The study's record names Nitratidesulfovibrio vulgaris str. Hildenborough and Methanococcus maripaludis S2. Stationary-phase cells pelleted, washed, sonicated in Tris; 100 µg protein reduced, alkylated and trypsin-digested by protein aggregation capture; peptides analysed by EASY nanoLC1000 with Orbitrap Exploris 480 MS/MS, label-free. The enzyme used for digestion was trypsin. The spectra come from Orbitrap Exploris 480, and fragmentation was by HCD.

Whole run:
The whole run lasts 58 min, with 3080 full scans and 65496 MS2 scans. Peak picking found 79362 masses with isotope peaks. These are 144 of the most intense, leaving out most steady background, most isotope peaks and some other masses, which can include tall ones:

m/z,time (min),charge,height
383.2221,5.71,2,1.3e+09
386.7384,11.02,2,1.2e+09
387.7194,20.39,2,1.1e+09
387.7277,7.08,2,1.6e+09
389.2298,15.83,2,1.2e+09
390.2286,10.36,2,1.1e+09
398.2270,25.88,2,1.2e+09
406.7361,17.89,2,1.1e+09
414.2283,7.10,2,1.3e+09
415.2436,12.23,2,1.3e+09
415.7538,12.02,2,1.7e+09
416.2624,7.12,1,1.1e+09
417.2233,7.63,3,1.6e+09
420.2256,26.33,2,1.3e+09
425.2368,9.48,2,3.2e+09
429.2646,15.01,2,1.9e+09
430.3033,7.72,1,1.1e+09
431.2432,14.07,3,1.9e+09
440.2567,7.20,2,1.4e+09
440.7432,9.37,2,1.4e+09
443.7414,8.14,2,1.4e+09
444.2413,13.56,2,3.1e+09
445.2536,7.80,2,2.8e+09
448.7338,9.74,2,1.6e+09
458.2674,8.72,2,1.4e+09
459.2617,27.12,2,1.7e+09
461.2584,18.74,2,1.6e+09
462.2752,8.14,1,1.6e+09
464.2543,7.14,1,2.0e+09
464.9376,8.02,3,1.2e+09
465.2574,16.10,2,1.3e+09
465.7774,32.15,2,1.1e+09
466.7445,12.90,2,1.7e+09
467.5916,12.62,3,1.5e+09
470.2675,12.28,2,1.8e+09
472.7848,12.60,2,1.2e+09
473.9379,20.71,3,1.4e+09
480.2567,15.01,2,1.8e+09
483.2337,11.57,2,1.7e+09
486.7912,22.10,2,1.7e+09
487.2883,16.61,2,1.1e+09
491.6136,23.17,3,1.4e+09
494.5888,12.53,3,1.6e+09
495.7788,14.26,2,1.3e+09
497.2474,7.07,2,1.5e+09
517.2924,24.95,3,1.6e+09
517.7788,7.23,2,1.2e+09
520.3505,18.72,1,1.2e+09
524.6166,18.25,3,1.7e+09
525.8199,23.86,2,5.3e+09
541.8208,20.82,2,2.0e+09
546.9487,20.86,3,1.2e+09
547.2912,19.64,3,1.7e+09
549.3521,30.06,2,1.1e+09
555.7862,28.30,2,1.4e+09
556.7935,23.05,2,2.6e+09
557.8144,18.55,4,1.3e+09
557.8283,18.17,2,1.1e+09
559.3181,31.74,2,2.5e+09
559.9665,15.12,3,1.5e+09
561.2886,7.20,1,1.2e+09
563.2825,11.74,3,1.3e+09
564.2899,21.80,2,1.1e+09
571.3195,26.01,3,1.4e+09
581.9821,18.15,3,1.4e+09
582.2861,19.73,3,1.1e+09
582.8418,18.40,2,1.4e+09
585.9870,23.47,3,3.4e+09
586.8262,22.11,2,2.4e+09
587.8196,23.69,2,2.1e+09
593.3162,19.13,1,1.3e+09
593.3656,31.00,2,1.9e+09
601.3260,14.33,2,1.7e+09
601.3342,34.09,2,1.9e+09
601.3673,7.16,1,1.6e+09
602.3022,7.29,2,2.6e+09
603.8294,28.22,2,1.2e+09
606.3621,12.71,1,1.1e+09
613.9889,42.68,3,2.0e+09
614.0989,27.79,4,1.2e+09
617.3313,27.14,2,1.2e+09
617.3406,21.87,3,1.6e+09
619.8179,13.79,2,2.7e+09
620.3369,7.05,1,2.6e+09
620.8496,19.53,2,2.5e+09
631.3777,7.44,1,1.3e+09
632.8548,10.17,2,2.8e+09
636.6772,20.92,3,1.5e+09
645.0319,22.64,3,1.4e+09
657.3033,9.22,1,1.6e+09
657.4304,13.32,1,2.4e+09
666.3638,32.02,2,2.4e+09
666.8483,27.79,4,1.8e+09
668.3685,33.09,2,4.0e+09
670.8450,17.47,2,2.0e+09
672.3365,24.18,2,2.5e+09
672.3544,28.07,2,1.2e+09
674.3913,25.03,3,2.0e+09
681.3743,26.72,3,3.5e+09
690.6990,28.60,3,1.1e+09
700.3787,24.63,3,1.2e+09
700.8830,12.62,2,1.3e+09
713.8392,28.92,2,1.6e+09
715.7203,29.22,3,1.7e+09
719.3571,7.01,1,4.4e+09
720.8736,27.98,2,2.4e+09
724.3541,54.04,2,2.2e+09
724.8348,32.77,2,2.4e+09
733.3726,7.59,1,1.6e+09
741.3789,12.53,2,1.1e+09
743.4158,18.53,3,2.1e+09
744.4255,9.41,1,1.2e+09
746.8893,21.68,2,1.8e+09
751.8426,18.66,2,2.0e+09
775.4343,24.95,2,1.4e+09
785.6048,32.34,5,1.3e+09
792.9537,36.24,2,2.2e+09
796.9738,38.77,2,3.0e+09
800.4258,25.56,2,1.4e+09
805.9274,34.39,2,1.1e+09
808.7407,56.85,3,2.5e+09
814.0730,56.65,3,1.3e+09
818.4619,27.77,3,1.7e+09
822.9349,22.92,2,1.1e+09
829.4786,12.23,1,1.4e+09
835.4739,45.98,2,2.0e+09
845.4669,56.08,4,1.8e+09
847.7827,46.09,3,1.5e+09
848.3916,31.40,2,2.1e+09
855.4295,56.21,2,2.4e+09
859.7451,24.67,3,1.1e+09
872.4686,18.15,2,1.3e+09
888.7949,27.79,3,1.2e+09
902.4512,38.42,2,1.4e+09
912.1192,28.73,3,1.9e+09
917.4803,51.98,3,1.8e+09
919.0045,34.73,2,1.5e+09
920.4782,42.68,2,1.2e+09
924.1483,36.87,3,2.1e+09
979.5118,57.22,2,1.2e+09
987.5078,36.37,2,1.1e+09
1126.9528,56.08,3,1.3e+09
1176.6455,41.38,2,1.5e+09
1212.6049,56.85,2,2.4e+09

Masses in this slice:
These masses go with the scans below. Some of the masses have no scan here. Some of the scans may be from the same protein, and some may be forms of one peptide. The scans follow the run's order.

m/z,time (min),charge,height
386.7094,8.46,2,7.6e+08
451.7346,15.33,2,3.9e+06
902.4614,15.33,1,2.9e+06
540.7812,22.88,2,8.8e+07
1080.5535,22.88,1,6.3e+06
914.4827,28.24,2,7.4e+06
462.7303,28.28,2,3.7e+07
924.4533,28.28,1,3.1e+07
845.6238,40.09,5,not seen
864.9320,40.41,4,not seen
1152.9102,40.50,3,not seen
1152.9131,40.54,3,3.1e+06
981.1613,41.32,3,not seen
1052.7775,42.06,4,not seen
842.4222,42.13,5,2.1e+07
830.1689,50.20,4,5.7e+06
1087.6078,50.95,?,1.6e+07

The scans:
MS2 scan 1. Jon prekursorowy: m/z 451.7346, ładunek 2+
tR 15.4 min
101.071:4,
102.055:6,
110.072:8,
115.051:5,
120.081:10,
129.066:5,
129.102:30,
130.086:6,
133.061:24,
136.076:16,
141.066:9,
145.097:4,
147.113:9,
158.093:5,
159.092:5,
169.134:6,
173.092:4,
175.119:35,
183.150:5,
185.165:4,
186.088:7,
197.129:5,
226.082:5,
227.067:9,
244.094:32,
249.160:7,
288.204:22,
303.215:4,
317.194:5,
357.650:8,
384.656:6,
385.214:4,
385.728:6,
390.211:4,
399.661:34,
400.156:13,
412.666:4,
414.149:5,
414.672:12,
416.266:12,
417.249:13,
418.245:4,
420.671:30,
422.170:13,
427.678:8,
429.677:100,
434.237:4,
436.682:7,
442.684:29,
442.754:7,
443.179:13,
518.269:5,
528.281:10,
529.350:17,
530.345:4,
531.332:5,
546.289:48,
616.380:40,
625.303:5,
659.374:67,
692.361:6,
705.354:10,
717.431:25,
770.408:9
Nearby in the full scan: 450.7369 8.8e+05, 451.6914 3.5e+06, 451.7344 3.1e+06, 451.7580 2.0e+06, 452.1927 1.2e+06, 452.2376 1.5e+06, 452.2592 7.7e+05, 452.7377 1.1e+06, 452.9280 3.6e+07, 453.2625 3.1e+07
Ion assignments:
175.119,y1 +R
288.204,y2 +I
417.249,y3 +E
546.289,y4 +E
659.374,y5 +I
244.094,b2 +DQ
158.093,y1-NH3
528.281,y4-H2O
770.408,y6-NH3
385.214,y6-H2O^2
226.082,b2-H2O
227.067,b2-NH3
101.071,imm Q
102.055,imm E
Assignment: DQIEEIR
ID confidence: probable, 95%
Next best: none close

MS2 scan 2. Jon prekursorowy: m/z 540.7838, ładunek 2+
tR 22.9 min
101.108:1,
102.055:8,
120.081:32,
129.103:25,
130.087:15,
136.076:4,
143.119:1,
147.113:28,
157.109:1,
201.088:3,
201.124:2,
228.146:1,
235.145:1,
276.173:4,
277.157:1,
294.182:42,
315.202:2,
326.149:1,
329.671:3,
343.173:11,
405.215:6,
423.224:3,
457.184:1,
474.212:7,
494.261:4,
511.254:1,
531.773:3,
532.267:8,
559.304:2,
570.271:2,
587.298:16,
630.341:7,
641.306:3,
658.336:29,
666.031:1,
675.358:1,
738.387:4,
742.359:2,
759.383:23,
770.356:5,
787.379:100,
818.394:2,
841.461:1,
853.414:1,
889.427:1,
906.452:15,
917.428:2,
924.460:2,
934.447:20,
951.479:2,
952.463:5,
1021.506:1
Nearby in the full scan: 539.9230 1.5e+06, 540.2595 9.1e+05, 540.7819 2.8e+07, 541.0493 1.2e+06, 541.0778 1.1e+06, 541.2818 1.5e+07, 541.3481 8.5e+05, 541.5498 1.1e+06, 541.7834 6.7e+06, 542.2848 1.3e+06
Ion assignments:
147.113,y1 +K
294.182,y2 +F
423.224,y3 +E
494.261,y4 +A
738.387,y6 +ML
853.414,y7 +D
924.460,y8 +A
228.146,b2 +RA
343.173,b3 +D
474.212,b4 +M
587.298,b5 +L
658.336,b6 +A
329.671,b6^2
787.379,b7 +E
934.447,b8 +F
129.103,y1-H2O
130.087,y1-NH3
276.173,y2-H2O
277.157,y2-NH3
405.215,y3-H2O
326.149,b3-NH3
457.184,b4-NH3
570.271,b5-NH3
641.306,b6-NH3
770.356,b7-NH3
917.428,b8-NH3
559.304,a5
630.341,a6
759.383,a7
906.452,a8
531.773,p-H2O^2
532.267,p-NH3^2
201.088,internal AE
101.108,imm K
102.055,imm E
120.081,imm F
Assignment: RADMLAEFK
ID confidence: confident, 99%
Next best: none close

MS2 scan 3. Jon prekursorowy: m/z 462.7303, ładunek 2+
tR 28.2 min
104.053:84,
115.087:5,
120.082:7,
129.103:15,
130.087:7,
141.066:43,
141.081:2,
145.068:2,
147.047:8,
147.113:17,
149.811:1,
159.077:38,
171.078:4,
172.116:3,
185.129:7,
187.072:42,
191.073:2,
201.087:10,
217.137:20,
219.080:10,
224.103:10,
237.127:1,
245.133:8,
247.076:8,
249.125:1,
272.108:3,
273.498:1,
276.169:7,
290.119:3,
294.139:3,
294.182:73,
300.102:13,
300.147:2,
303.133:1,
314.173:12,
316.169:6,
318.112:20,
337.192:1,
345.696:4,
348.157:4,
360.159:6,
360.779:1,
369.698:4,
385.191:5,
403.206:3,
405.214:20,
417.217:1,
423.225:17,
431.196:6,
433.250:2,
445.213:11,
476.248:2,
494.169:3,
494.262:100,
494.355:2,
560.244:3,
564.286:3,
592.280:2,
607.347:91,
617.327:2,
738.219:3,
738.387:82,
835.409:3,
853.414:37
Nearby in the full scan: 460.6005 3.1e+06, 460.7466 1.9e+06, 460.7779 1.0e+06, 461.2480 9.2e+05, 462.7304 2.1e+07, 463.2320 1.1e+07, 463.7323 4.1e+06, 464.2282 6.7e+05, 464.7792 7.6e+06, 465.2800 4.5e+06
Against scan 2, the neutral mass is about 156.11 Da lighter. The peaks in common include that scan's y1, y2, y3, y4, y6 and y7. Shifted by that mass: that scan's b3 to 187.072 (b2 here), b4 to 318.112 (b3 here), b5 to 431.196 (b4 here).
Ion assignments:
147.113,y1 +K
294.182,y2 +F
423.225,y3 +E
494.262,y4 +A
607.347,y5 +L
738.387,y6 +M
369.698,y6^2
853.414,y7 +D
187.072,b2 +AD
318.112,b3 +M
431.196,b4 +L
129.103,y1-H2O
130.087,y1-NH3
276.169,y2-H2O
405.214,y3-H2O
476.248,y4-H2O
835.409,y7-H2O
300.102,b3-H2O
159.077,a2
290.119,a3
185.129,internal LA
201.087,internal AE
217.137,internal ML-CO
219.080,internal DM-CO
245.133,internal ML
247.076,internal DM
314.173,internal LAE
316.169,internal MLA
348.157,internal AEF
360.159,internal DML
445.213,internal MLAE
104.053,imm M
120.082,imm F
Assignment: ADMLAEFK
ID confidence: confident, 99%
Next best: none close

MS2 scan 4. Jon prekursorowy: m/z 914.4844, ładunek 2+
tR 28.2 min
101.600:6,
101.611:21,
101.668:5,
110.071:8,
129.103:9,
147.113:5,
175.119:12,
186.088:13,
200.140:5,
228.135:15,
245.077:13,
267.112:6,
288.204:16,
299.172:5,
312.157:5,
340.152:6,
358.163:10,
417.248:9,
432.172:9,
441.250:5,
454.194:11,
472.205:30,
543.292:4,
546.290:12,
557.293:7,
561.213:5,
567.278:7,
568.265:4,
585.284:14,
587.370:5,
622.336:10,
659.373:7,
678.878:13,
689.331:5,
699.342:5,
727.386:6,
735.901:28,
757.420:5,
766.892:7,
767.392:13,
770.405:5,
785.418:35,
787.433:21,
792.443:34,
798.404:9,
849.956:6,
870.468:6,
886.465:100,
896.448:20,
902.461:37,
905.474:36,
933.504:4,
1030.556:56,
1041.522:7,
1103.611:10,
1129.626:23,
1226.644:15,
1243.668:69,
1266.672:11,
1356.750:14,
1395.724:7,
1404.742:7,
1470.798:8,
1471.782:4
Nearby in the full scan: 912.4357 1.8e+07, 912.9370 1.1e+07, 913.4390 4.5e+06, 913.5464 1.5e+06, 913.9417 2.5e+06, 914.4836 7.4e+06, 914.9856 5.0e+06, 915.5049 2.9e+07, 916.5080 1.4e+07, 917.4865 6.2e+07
Compared with scan 1, this peptide measures about 925.50 Da heavier. The peaks in common include that scan's y1, y2, y3, y4 and y5.
Ion assignments:
175.119,y1 +R
288.204,y2 +I
417.248,y3 +E
546.290,y4 +E
659.373,y5 +I
787.433,y6 +Q
902.461,y7 +D
1030.556,y8 +K
1129.626,y9 +V
1243.668,y10 +N
622.336,y10^2
1356.750,y11 +I
678.878,y11^2
1470.798,y12 +N
735.901,y12^2
792.443,y13^2 +I
849.956,y14^2 +D
245.077,b2 +ED
358.163,b3 +I
472.205,b4 +N
585.284,b5 +I
798.404,b7 +NV
1041.522,b9 +KD
770.405,y6-NH3
1226.644,y10-NH3
727.386,y12-NH3^2
340.152,b3-H2O
454.194,b4-H2O
567.278,b5-H2O
568.265,b5-NH3
557.293,a5
905.474,p-H2O^2
200.140,internal IN-CO
228.135,internal IN
441.250,internal NINV
Assignment: EDININVKDQIEEIR
ID confidence: confident, 99%
Next best: none close

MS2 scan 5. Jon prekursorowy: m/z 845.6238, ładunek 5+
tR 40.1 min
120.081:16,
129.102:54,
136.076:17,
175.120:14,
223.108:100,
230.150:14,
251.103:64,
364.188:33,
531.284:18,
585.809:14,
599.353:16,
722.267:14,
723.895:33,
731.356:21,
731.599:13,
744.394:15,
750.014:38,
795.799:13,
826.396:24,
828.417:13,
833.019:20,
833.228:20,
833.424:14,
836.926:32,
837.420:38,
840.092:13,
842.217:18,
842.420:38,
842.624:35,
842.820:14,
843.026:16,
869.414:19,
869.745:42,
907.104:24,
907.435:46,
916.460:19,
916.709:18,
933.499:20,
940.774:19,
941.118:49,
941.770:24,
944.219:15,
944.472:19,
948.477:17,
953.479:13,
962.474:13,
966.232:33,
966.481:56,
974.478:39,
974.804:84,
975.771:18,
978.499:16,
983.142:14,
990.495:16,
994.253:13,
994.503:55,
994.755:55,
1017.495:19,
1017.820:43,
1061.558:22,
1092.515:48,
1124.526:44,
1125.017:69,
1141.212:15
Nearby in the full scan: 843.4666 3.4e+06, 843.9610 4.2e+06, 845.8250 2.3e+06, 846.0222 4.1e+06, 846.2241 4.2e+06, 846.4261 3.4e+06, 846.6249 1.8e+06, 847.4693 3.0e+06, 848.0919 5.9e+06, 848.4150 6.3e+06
Ion assignments:
175.120,y1 +R
585.809,y9^2
1124.526,y18^2
750.014,y18^3
826.396,y20^3 +TK
869.414,y21^3 +E
907.104,y22^3 +L
940.774,y23^3 +T
974.478,y24^3 +T
1017.495,y25^3 +E
251.103,b2 +SY
364.188,b3 +L
933.499,b8
1061.558,b9 +Q
531.284,b9^2
1092.515,y18-CH4SO^2
916.460,b8-NH3
744.394,b13-H2O^2
223.108,a2
842.217,p-NH3^5
136.076,imm Y
842.420,p-NH3^5 13C
842.624,p-NH3^5 13C2
842.820,p-NH3^5 13C3
869.745,y21^3 13C
907.435,y22^3 13C
974.804,y24^3 13C
Assignment: SYLAQKIEQLETTLETKPMSM[Oxidation]DQEKDMIREIESHR
ID confidence: possible, 40%
Next best: SYLAQKIEQLETTLETKPM[Oxidation]SMDQEKDMIREIESHR, possible, 40%; SYLAQKIEQLETTLETKPMSMDQEKDM[Oxidation]IREIESHR, unlikely, 5%
Positional isomers that this scan does not fully resolve.

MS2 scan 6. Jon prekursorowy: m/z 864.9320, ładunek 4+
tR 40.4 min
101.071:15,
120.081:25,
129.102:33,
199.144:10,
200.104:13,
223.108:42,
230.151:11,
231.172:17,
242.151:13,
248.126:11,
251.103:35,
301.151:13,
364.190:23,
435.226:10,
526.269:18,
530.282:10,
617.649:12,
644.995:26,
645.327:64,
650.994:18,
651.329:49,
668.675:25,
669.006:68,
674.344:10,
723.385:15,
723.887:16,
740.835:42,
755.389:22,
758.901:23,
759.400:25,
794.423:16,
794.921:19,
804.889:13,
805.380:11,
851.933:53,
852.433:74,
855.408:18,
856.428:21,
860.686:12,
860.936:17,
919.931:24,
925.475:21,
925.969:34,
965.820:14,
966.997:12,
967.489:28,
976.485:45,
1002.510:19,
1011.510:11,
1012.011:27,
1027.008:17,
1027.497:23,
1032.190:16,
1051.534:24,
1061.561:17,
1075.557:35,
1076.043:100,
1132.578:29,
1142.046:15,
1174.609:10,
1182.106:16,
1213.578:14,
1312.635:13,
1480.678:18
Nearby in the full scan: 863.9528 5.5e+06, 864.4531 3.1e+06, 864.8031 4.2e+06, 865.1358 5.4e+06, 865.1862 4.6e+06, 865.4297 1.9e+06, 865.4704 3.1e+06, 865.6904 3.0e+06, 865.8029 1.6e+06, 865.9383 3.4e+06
Ion assignments:
1480.678,y12
740.835,y12^2
804.889,y13^2 +K
855.408,y14^2 +T
919.931,y15^2 +E
976.485,y16^2 +L
651.329,y16^3
1027.008,y17^2 +T
1142.046,y19^2 +ET
251.103,b2 +SY
364.190,b3 +L
435.226,b4 +A
1061.561,b9
674.344,b6-NH3
223.108,a2
860.686,p-NH3^4
101.071,imm Q
860.936,p-NH3^4 13C
Assignment: SYLAQKIEQLETTLETKPMSMDQEKDMIR
ID confidence: probable, 90%
Next best: none close

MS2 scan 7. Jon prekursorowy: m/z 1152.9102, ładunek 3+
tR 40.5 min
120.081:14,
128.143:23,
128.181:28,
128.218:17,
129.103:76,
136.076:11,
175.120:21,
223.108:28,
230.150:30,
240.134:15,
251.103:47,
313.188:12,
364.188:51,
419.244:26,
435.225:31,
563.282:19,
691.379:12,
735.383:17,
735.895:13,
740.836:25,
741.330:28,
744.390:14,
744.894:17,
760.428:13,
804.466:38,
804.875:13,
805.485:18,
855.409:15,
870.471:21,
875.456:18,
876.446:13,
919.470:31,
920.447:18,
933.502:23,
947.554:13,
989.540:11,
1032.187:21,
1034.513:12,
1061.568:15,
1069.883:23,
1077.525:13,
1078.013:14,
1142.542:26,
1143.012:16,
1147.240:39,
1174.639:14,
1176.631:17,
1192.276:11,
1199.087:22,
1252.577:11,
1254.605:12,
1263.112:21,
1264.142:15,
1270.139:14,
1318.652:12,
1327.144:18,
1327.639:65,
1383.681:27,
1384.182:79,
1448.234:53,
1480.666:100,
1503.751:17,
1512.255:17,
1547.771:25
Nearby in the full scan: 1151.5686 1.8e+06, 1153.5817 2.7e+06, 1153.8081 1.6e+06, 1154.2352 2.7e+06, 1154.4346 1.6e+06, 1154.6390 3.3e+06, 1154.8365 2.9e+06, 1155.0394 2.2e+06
Same neutral mass as scan 6, in a different charge state and at about the same time. Shared peaks include that scan's b2, b3, b4, b9, y12, y12^2, y13^2 and y14^2.
Ion assignments:
175.120,y1 +R
419.244,y3 +MI
919.470,y7
1252.577,y10 +SMD
1480.666,y12 +PM
740.836,y12^2
804.875,y13^2 +K
855.409,y14^2 +T
1077.525,y18^2
1327.144,y22^2
1383.681,y23^2 +I
251.103,b2 +SY
364.188,b3 +L
435.225,b4 +A
563.282,b5 +Q
691.379,b6 +K
804.466,b7 +I
933.502,b8 +E
1061.568,b9 +Q
1174.639,b10 +L
744.390,b13-H2O^2
744.894,b13-NH3^2
223.108,a2
1147.240,p-NH3^3
230.150,internal TK
313.188,internal LAQ
136.076,imm Y
1384.182,y23^2 13C
Assignment: SYLAQKIEQLETTLETKPMSMDQEKDMIR
ID confidence: confident, 99%
Next best: none close

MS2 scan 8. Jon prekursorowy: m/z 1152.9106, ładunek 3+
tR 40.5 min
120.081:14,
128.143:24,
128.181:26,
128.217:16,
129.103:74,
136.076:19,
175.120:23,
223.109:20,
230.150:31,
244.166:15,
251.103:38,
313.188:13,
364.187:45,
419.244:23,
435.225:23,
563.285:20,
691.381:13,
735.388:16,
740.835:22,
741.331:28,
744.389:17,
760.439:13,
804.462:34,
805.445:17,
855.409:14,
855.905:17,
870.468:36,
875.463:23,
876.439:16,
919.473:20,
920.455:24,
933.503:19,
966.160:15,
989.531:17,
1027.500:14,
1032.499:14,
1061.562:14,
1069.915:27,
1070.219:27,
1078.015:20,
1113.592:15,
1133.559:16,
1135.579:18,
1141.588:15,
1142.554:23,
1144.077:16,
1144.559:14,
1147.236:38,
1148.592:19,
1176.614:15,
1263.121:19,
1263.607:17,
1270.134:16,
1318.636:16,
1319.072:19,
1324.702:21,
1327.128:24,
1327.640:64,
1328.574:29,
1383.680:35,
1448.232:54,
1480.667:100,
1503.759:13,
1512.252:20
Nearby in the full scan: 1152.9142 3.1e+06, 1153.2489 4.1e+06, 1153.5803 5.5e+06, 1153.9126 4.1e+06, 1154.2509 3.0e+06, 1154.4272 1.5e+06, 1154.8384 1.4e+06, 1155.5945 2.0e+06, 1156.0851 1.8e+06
Same precursor as scan 7 and at about the same time. The peaks in common include that scan's y1, y3, y7, y12, y12^2, y14^2, y22^2 and y23^2.
Ion assignments:
175.120,y1 +R
419.244,y3 +MI
919.473,y7
1480.667,y12
740.835,y12^2
855.409,y14^2 +TK
1327.128,y22^2
1383.680,y23^2 +I
251.103,b2 +SY
364.187,b3 +L
435.225,b4 +A
563.285,b5 +Q
691.381,b6 +K
804.462,b7 +I
933.503,b8 +E
1061.562,b9 +Q
1318.636,y22-NH3^2
744.389,b13-H2O^2
223.109,a2
1147.236,p-NH3^3
313.188,internal LAQ
136.076,imm Y
741.331,y12^2 13C
855.905,y14^2 13C
1327.640,y22^2 13C
Assignment: SYLAQKIEQLETTLETKPMSMDQEKDMIR
ID confidence: probable, 90%
Next best: none close

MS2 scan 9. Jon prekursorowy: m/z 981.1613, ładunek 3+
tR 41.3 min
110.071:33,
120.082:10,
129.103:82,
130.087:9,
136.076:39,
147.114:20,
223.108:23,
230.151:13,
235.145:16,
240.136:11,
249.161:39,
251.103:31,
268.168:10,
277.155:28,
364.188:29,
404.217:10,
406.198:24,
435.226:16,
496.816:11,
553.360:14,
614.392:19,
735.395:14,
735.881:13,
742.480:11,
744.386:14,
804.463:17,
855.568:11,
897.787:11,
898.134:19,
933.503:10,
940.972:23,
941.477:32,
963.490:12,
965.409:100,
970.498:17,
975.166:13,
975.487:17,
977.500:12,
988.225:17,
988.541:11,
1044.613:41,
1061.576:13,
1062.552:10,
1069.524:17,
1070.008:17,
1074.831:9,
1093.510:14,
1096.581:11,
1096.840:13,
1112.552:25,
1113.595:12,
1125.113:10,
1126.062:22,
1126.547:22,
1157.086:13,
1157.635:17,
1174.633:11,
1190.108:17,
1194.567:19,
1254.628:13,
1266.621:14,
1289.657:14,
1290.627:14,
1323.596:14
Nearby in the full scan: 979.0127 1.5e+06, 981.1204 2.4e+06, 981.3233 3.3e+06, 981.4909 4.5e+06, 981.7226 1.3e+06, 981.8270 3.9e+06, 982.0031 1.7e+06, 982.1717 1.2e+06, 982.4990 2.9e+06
Relative to scan 6, this peptide measures about 515.24 Da lighter. Shared peaks include scan 6's b2, b3, b4 and b9.
Ion assignments:
147.114,y1 +K
404.217,y3 +QE
965.409,y8
1093.510,y9 +K
1194.567,y10 +T
1323.596,y11 +E
1069.524,y18^2
1126.062,y19^2 +I
1190.108,y20^2 +K
1289.657,y22^2 +AQ
251.103,b2 +SY
364.188,b3 +L
435.226,b4 +A
804.463,b7 +QKI
933.503,b8 +E
1061.576,b9 +Q
1174.633,b10 +L
129.103,y1-H2O
130.087,y1-NH3
1157.635,b10-NH3
744.386,b13-H2O^2
223.108,a2
975.166,p-H2O^3
975.487,p-NH3^3
230.151,internal TK
249.161,internal YL-CO
277.155,internal YL
136.076,imm Y
Assignment: SYLAQKIEQLETTLETKPMSMDQEK
ID confidence: confident, 99%
Next best: none close

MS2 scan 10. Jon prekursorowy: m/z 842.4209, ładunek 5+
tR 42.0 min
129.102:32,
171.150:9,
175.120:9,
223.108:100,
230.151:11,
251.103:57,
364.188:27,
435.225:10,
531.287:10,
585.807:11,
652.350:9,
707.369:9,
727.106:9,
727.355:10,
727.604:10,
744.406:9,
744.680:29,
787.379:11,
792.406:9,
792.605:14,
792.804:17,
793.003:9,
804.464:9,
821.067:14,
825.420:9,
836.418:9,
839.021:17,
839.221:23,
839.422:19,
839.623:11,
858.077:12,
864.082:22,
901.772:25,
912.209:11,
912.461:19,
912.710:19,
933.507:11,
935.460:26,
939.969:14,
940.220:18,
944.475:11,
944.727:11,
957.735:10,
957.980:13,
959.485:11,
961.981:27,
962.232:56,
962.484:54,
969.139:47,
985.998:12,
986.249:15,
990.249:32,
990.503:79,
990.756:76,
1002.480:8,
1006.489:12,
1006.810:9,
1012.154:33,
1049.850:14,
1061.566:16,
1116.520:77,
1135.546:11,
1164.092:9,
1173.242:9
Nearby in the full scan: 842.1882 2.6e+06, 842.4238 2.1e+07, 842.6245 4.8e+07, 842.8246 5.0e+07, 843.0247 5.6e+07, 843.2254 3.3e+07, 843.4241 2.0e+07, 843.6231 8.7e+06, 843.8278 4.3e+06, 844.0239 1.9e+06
Against scan 8, this peptide measures about 751.36 Da heavier. Recurring here: scan 8's b2, b3, b4, b7, b8, b9 and y1. Shifted by that mass, divided by the ion's charge: scan 8's y12^2 to 1116.520 (y18^2 here).
Ion assignments:
175.120,y1 +R
585.807,y9^2
707.369,y11^2 +KD
1002.480,y16^2
1116.520,y18^2 +PM
744.680,y18^3
787.379,y19^3 +K
821.067,y20^3 +T
864.082,y21^3 +E
901.772,y22^3 +L
935.460,y23^3 +T
969.139,y24^3 +T
1012.154,y25^3 +E
1049.850,y26^3 +L
1135.546,y28^3 +EQ
1173.242,y29^3 +I
792.406,y33^5
251.103,b2 +SY
364.188,b3 +L
435.225,b4 +A
804.464,b7 +QKI
933.507,b8 +E
1061.566,b9 +Q
531.287,b9^2
652.350,b11^2 +LE
223.108,a2
839.021,p-NH3^5
230.151,internal TK
792.605,y33^5 13C
792.804,y33^5 13C2
793.003,y33^5 13C3
839.221,p-NH3^5 13C
839.422,p-NH3^5 13C2
839.623,p-NH3^5 13C3
Assignment: SYLAQKIEQLETTLETKPMSMDQEKDMIREIESHR
ID confidence: confident, 99%
Next best: none close

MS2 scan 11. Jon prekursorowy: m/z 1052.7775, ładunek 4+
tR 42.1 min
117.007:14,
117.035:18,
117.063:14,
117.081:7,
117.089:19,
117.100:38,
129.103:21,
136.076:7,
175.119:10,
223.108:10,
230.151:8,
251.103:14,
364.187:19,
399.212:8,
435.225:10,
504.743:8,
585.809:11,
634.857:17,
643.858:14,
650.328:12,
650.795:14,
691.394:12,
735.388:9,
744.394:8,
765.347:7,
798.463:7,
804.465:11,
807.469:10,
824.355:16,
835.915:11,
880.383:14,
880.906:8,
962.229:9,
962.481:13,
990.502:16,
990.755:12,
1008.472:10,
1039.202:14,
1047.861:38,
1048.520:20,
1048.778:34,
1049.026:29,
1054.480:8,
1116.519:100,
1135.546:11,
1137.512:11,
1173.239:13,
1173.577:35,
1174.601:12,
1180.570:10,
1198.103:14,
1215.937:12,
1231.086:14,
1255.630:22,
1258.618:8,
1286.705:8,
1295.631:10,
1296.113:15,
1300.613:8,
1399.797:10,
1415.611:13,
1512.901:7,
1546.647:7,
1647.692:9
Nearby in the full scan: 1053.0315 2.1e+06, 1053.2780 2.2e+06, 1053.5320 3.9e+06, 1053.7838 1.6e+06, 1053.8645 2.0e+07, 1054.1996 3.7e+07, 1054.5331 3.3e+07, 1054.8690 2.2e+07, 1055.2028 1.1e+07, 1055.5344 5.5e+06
The same neutral mass as scan 10, at another charge and at about the same time. Recurring here: that scan's b3, b4, b7, y1, y9^2, y18^2, y28^3 and y29^3.
Ion assignments:
175.119,y1 +R
399.212,y3 +SH
585.809,y9^2
835.915,y13^2
1116.519,y18^2
1180.570,y19^2 +K
1231.086,y20^2 +T
1135.546,y28^3
1173.239,y29^3 +I
1215.937,y30^3 +K
1258.618,y31^3 +Q
251.103,b2 +SY
364.187,b3 +L
435.225,b4 +A
804.465,b7 +QKI
744.394,b13-H2O^2
223.108,a2
1048.520,p-NH3^4
136.076,imm Y
1048.778,p-NH3^4 13C
1049.026,p-NH3^4 13C2
1173.577,y29^3 13C
Assignment: SYLAQKIEQLETTLETKPMSMDQEKDMIREIESHR
ID confidence: probable, 90%
Next best: none close

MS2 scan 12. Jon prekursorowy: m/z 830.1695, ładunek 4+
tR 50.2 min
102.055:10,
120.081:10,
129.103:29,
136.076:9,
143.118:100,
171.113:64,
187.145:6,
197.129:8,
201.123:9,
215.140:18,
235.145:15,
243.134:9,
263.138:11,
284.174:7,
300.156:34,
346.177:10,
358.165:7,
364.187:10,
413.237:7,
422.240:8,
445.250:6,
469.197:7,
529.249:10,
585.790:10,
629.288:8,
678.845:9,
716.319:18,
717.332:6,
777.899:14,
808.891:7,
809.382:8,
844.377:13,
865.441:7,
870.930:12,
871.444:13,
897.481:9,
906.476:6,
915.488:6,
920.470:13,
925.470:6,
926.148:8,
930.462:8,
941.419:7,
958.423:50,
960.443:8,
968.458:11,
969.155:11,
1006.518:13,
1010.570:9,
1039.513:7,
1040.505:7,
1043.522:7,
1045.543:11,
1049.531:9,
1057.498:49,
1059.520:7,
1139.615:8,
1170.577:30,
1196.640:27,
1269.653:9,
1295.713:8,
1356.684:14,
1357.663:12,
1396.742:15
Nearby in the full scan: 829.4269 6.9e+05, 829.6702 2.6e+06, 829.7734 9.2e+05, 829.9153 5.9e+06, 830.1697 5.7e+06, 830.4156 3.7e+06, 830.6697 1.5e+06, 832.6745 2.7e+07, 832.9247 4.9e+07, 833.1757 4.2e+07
Ion assignments:
284.174,y2 +HK
629.288,y5 +SEE
716.319,y6 +S
844.377,y7 +Q
958.423,y8 +N
1057.498,y9 +V
529.249,y9^2
1170.577,y10 +L
585.790,y10^2
1269.653,y11 +V
1356.684,y12 +S
678.845,y12^2
930.462,y17^2
925.470,y25^3
968.458,y26^3 +E
171.113,b2 +AV
300.156,b3 +E
413.237,b4 +L
129.103,y1-H2O
143.118,a2
187.145,internal TI-CO
197.129,internal TI-H2O
201.123,internal IS
215.140,internal TI
243.134,internal EL
358.165,internal LED
102.055,imm E
Assignment: AVELEDLNETIKTMSDGISVLVNQSSEEHK as its M+2 isotope
ID confidence: probable, 85%
Next best: none close

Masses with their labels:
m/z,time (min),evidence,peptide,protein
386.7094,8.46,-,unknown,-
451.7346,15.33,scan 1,DQIEEIR,Phosphoserine phosphatase (Q6LZT1)
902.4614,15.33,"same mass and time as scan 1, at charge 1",DQIEEIR,Phosphoserine phosphatase (Q6LZT1)
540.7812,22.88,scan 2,RADMLAEFK,Phosphoserine phosphatase (Q6LZT1)
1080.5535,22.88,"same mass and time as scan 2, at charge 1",RADMLAEFK,Phosphoserine phosphatase (Q6LZT1)
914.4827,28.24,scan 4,EDININVKDQIEEIR,Phosphoserine phosphatase (Q6LZT1)
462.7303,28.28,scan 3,ADMLAEFK,Phosphoserine phosphatase (Q6LZT1)
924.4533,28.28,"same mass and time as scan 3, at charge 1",ADMLAEFK,Phosphoserine phosphatase (Q6LZT1)
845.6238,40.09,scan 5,SYLAQKIEQLETTLETKPMSM[Oxidation]DQEKDMIREIESHR (site uncertain),Phosphoserine phosphatase (Q6LZT1)
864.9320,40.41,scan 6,SYLAQKIEQLETTLETKPMSMDQEKDMIR,Phosphoserine phosphatase (Q6LZT1)
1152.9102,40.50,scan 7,SYLAQKIEQLETTLETKPMSMDQEKDMIR,Phosphoserine phosphatase (Q6LZT1)
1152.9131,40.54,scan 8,SYLAQKIEQLETTLETKPMSMDQEKDMIR,Phosphoserine phosphatase (Q6LZT1)
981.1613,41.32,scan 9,SYLAQKIEQLETTLETKPMSMDQEK,Phosphoserine phosphatase (Q6LZT1)
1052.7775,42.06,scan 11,SYLAQKIEQLETTLETKPMSMDQEKDMIREIESHR,Phosphoserine phosphatase (Q6LZT1)
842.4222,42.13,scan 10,SYLAQKIEQLETTLETKPMSMDQEKDMIREIESHR,Phosphoserine phosphatase (Q6LZT1)
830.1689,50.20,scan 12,AVELEDLNETIKTMSDGISVLVNQSSEEHK as its M+2 isotope,Phosphoserine phosphatase (Q6LZT1)
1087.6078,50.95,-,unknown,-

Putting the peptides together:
- Scans 1, 2, 3, 4, 5, 6, 7, 8, 9, 10, 11 and 12: 8 peptides of Phosphoserine phosphatase (MMP0542, Q6LZT1). These scans cover residues 55-69, 75-83, 90-124 and 130-159 of its 209 residues.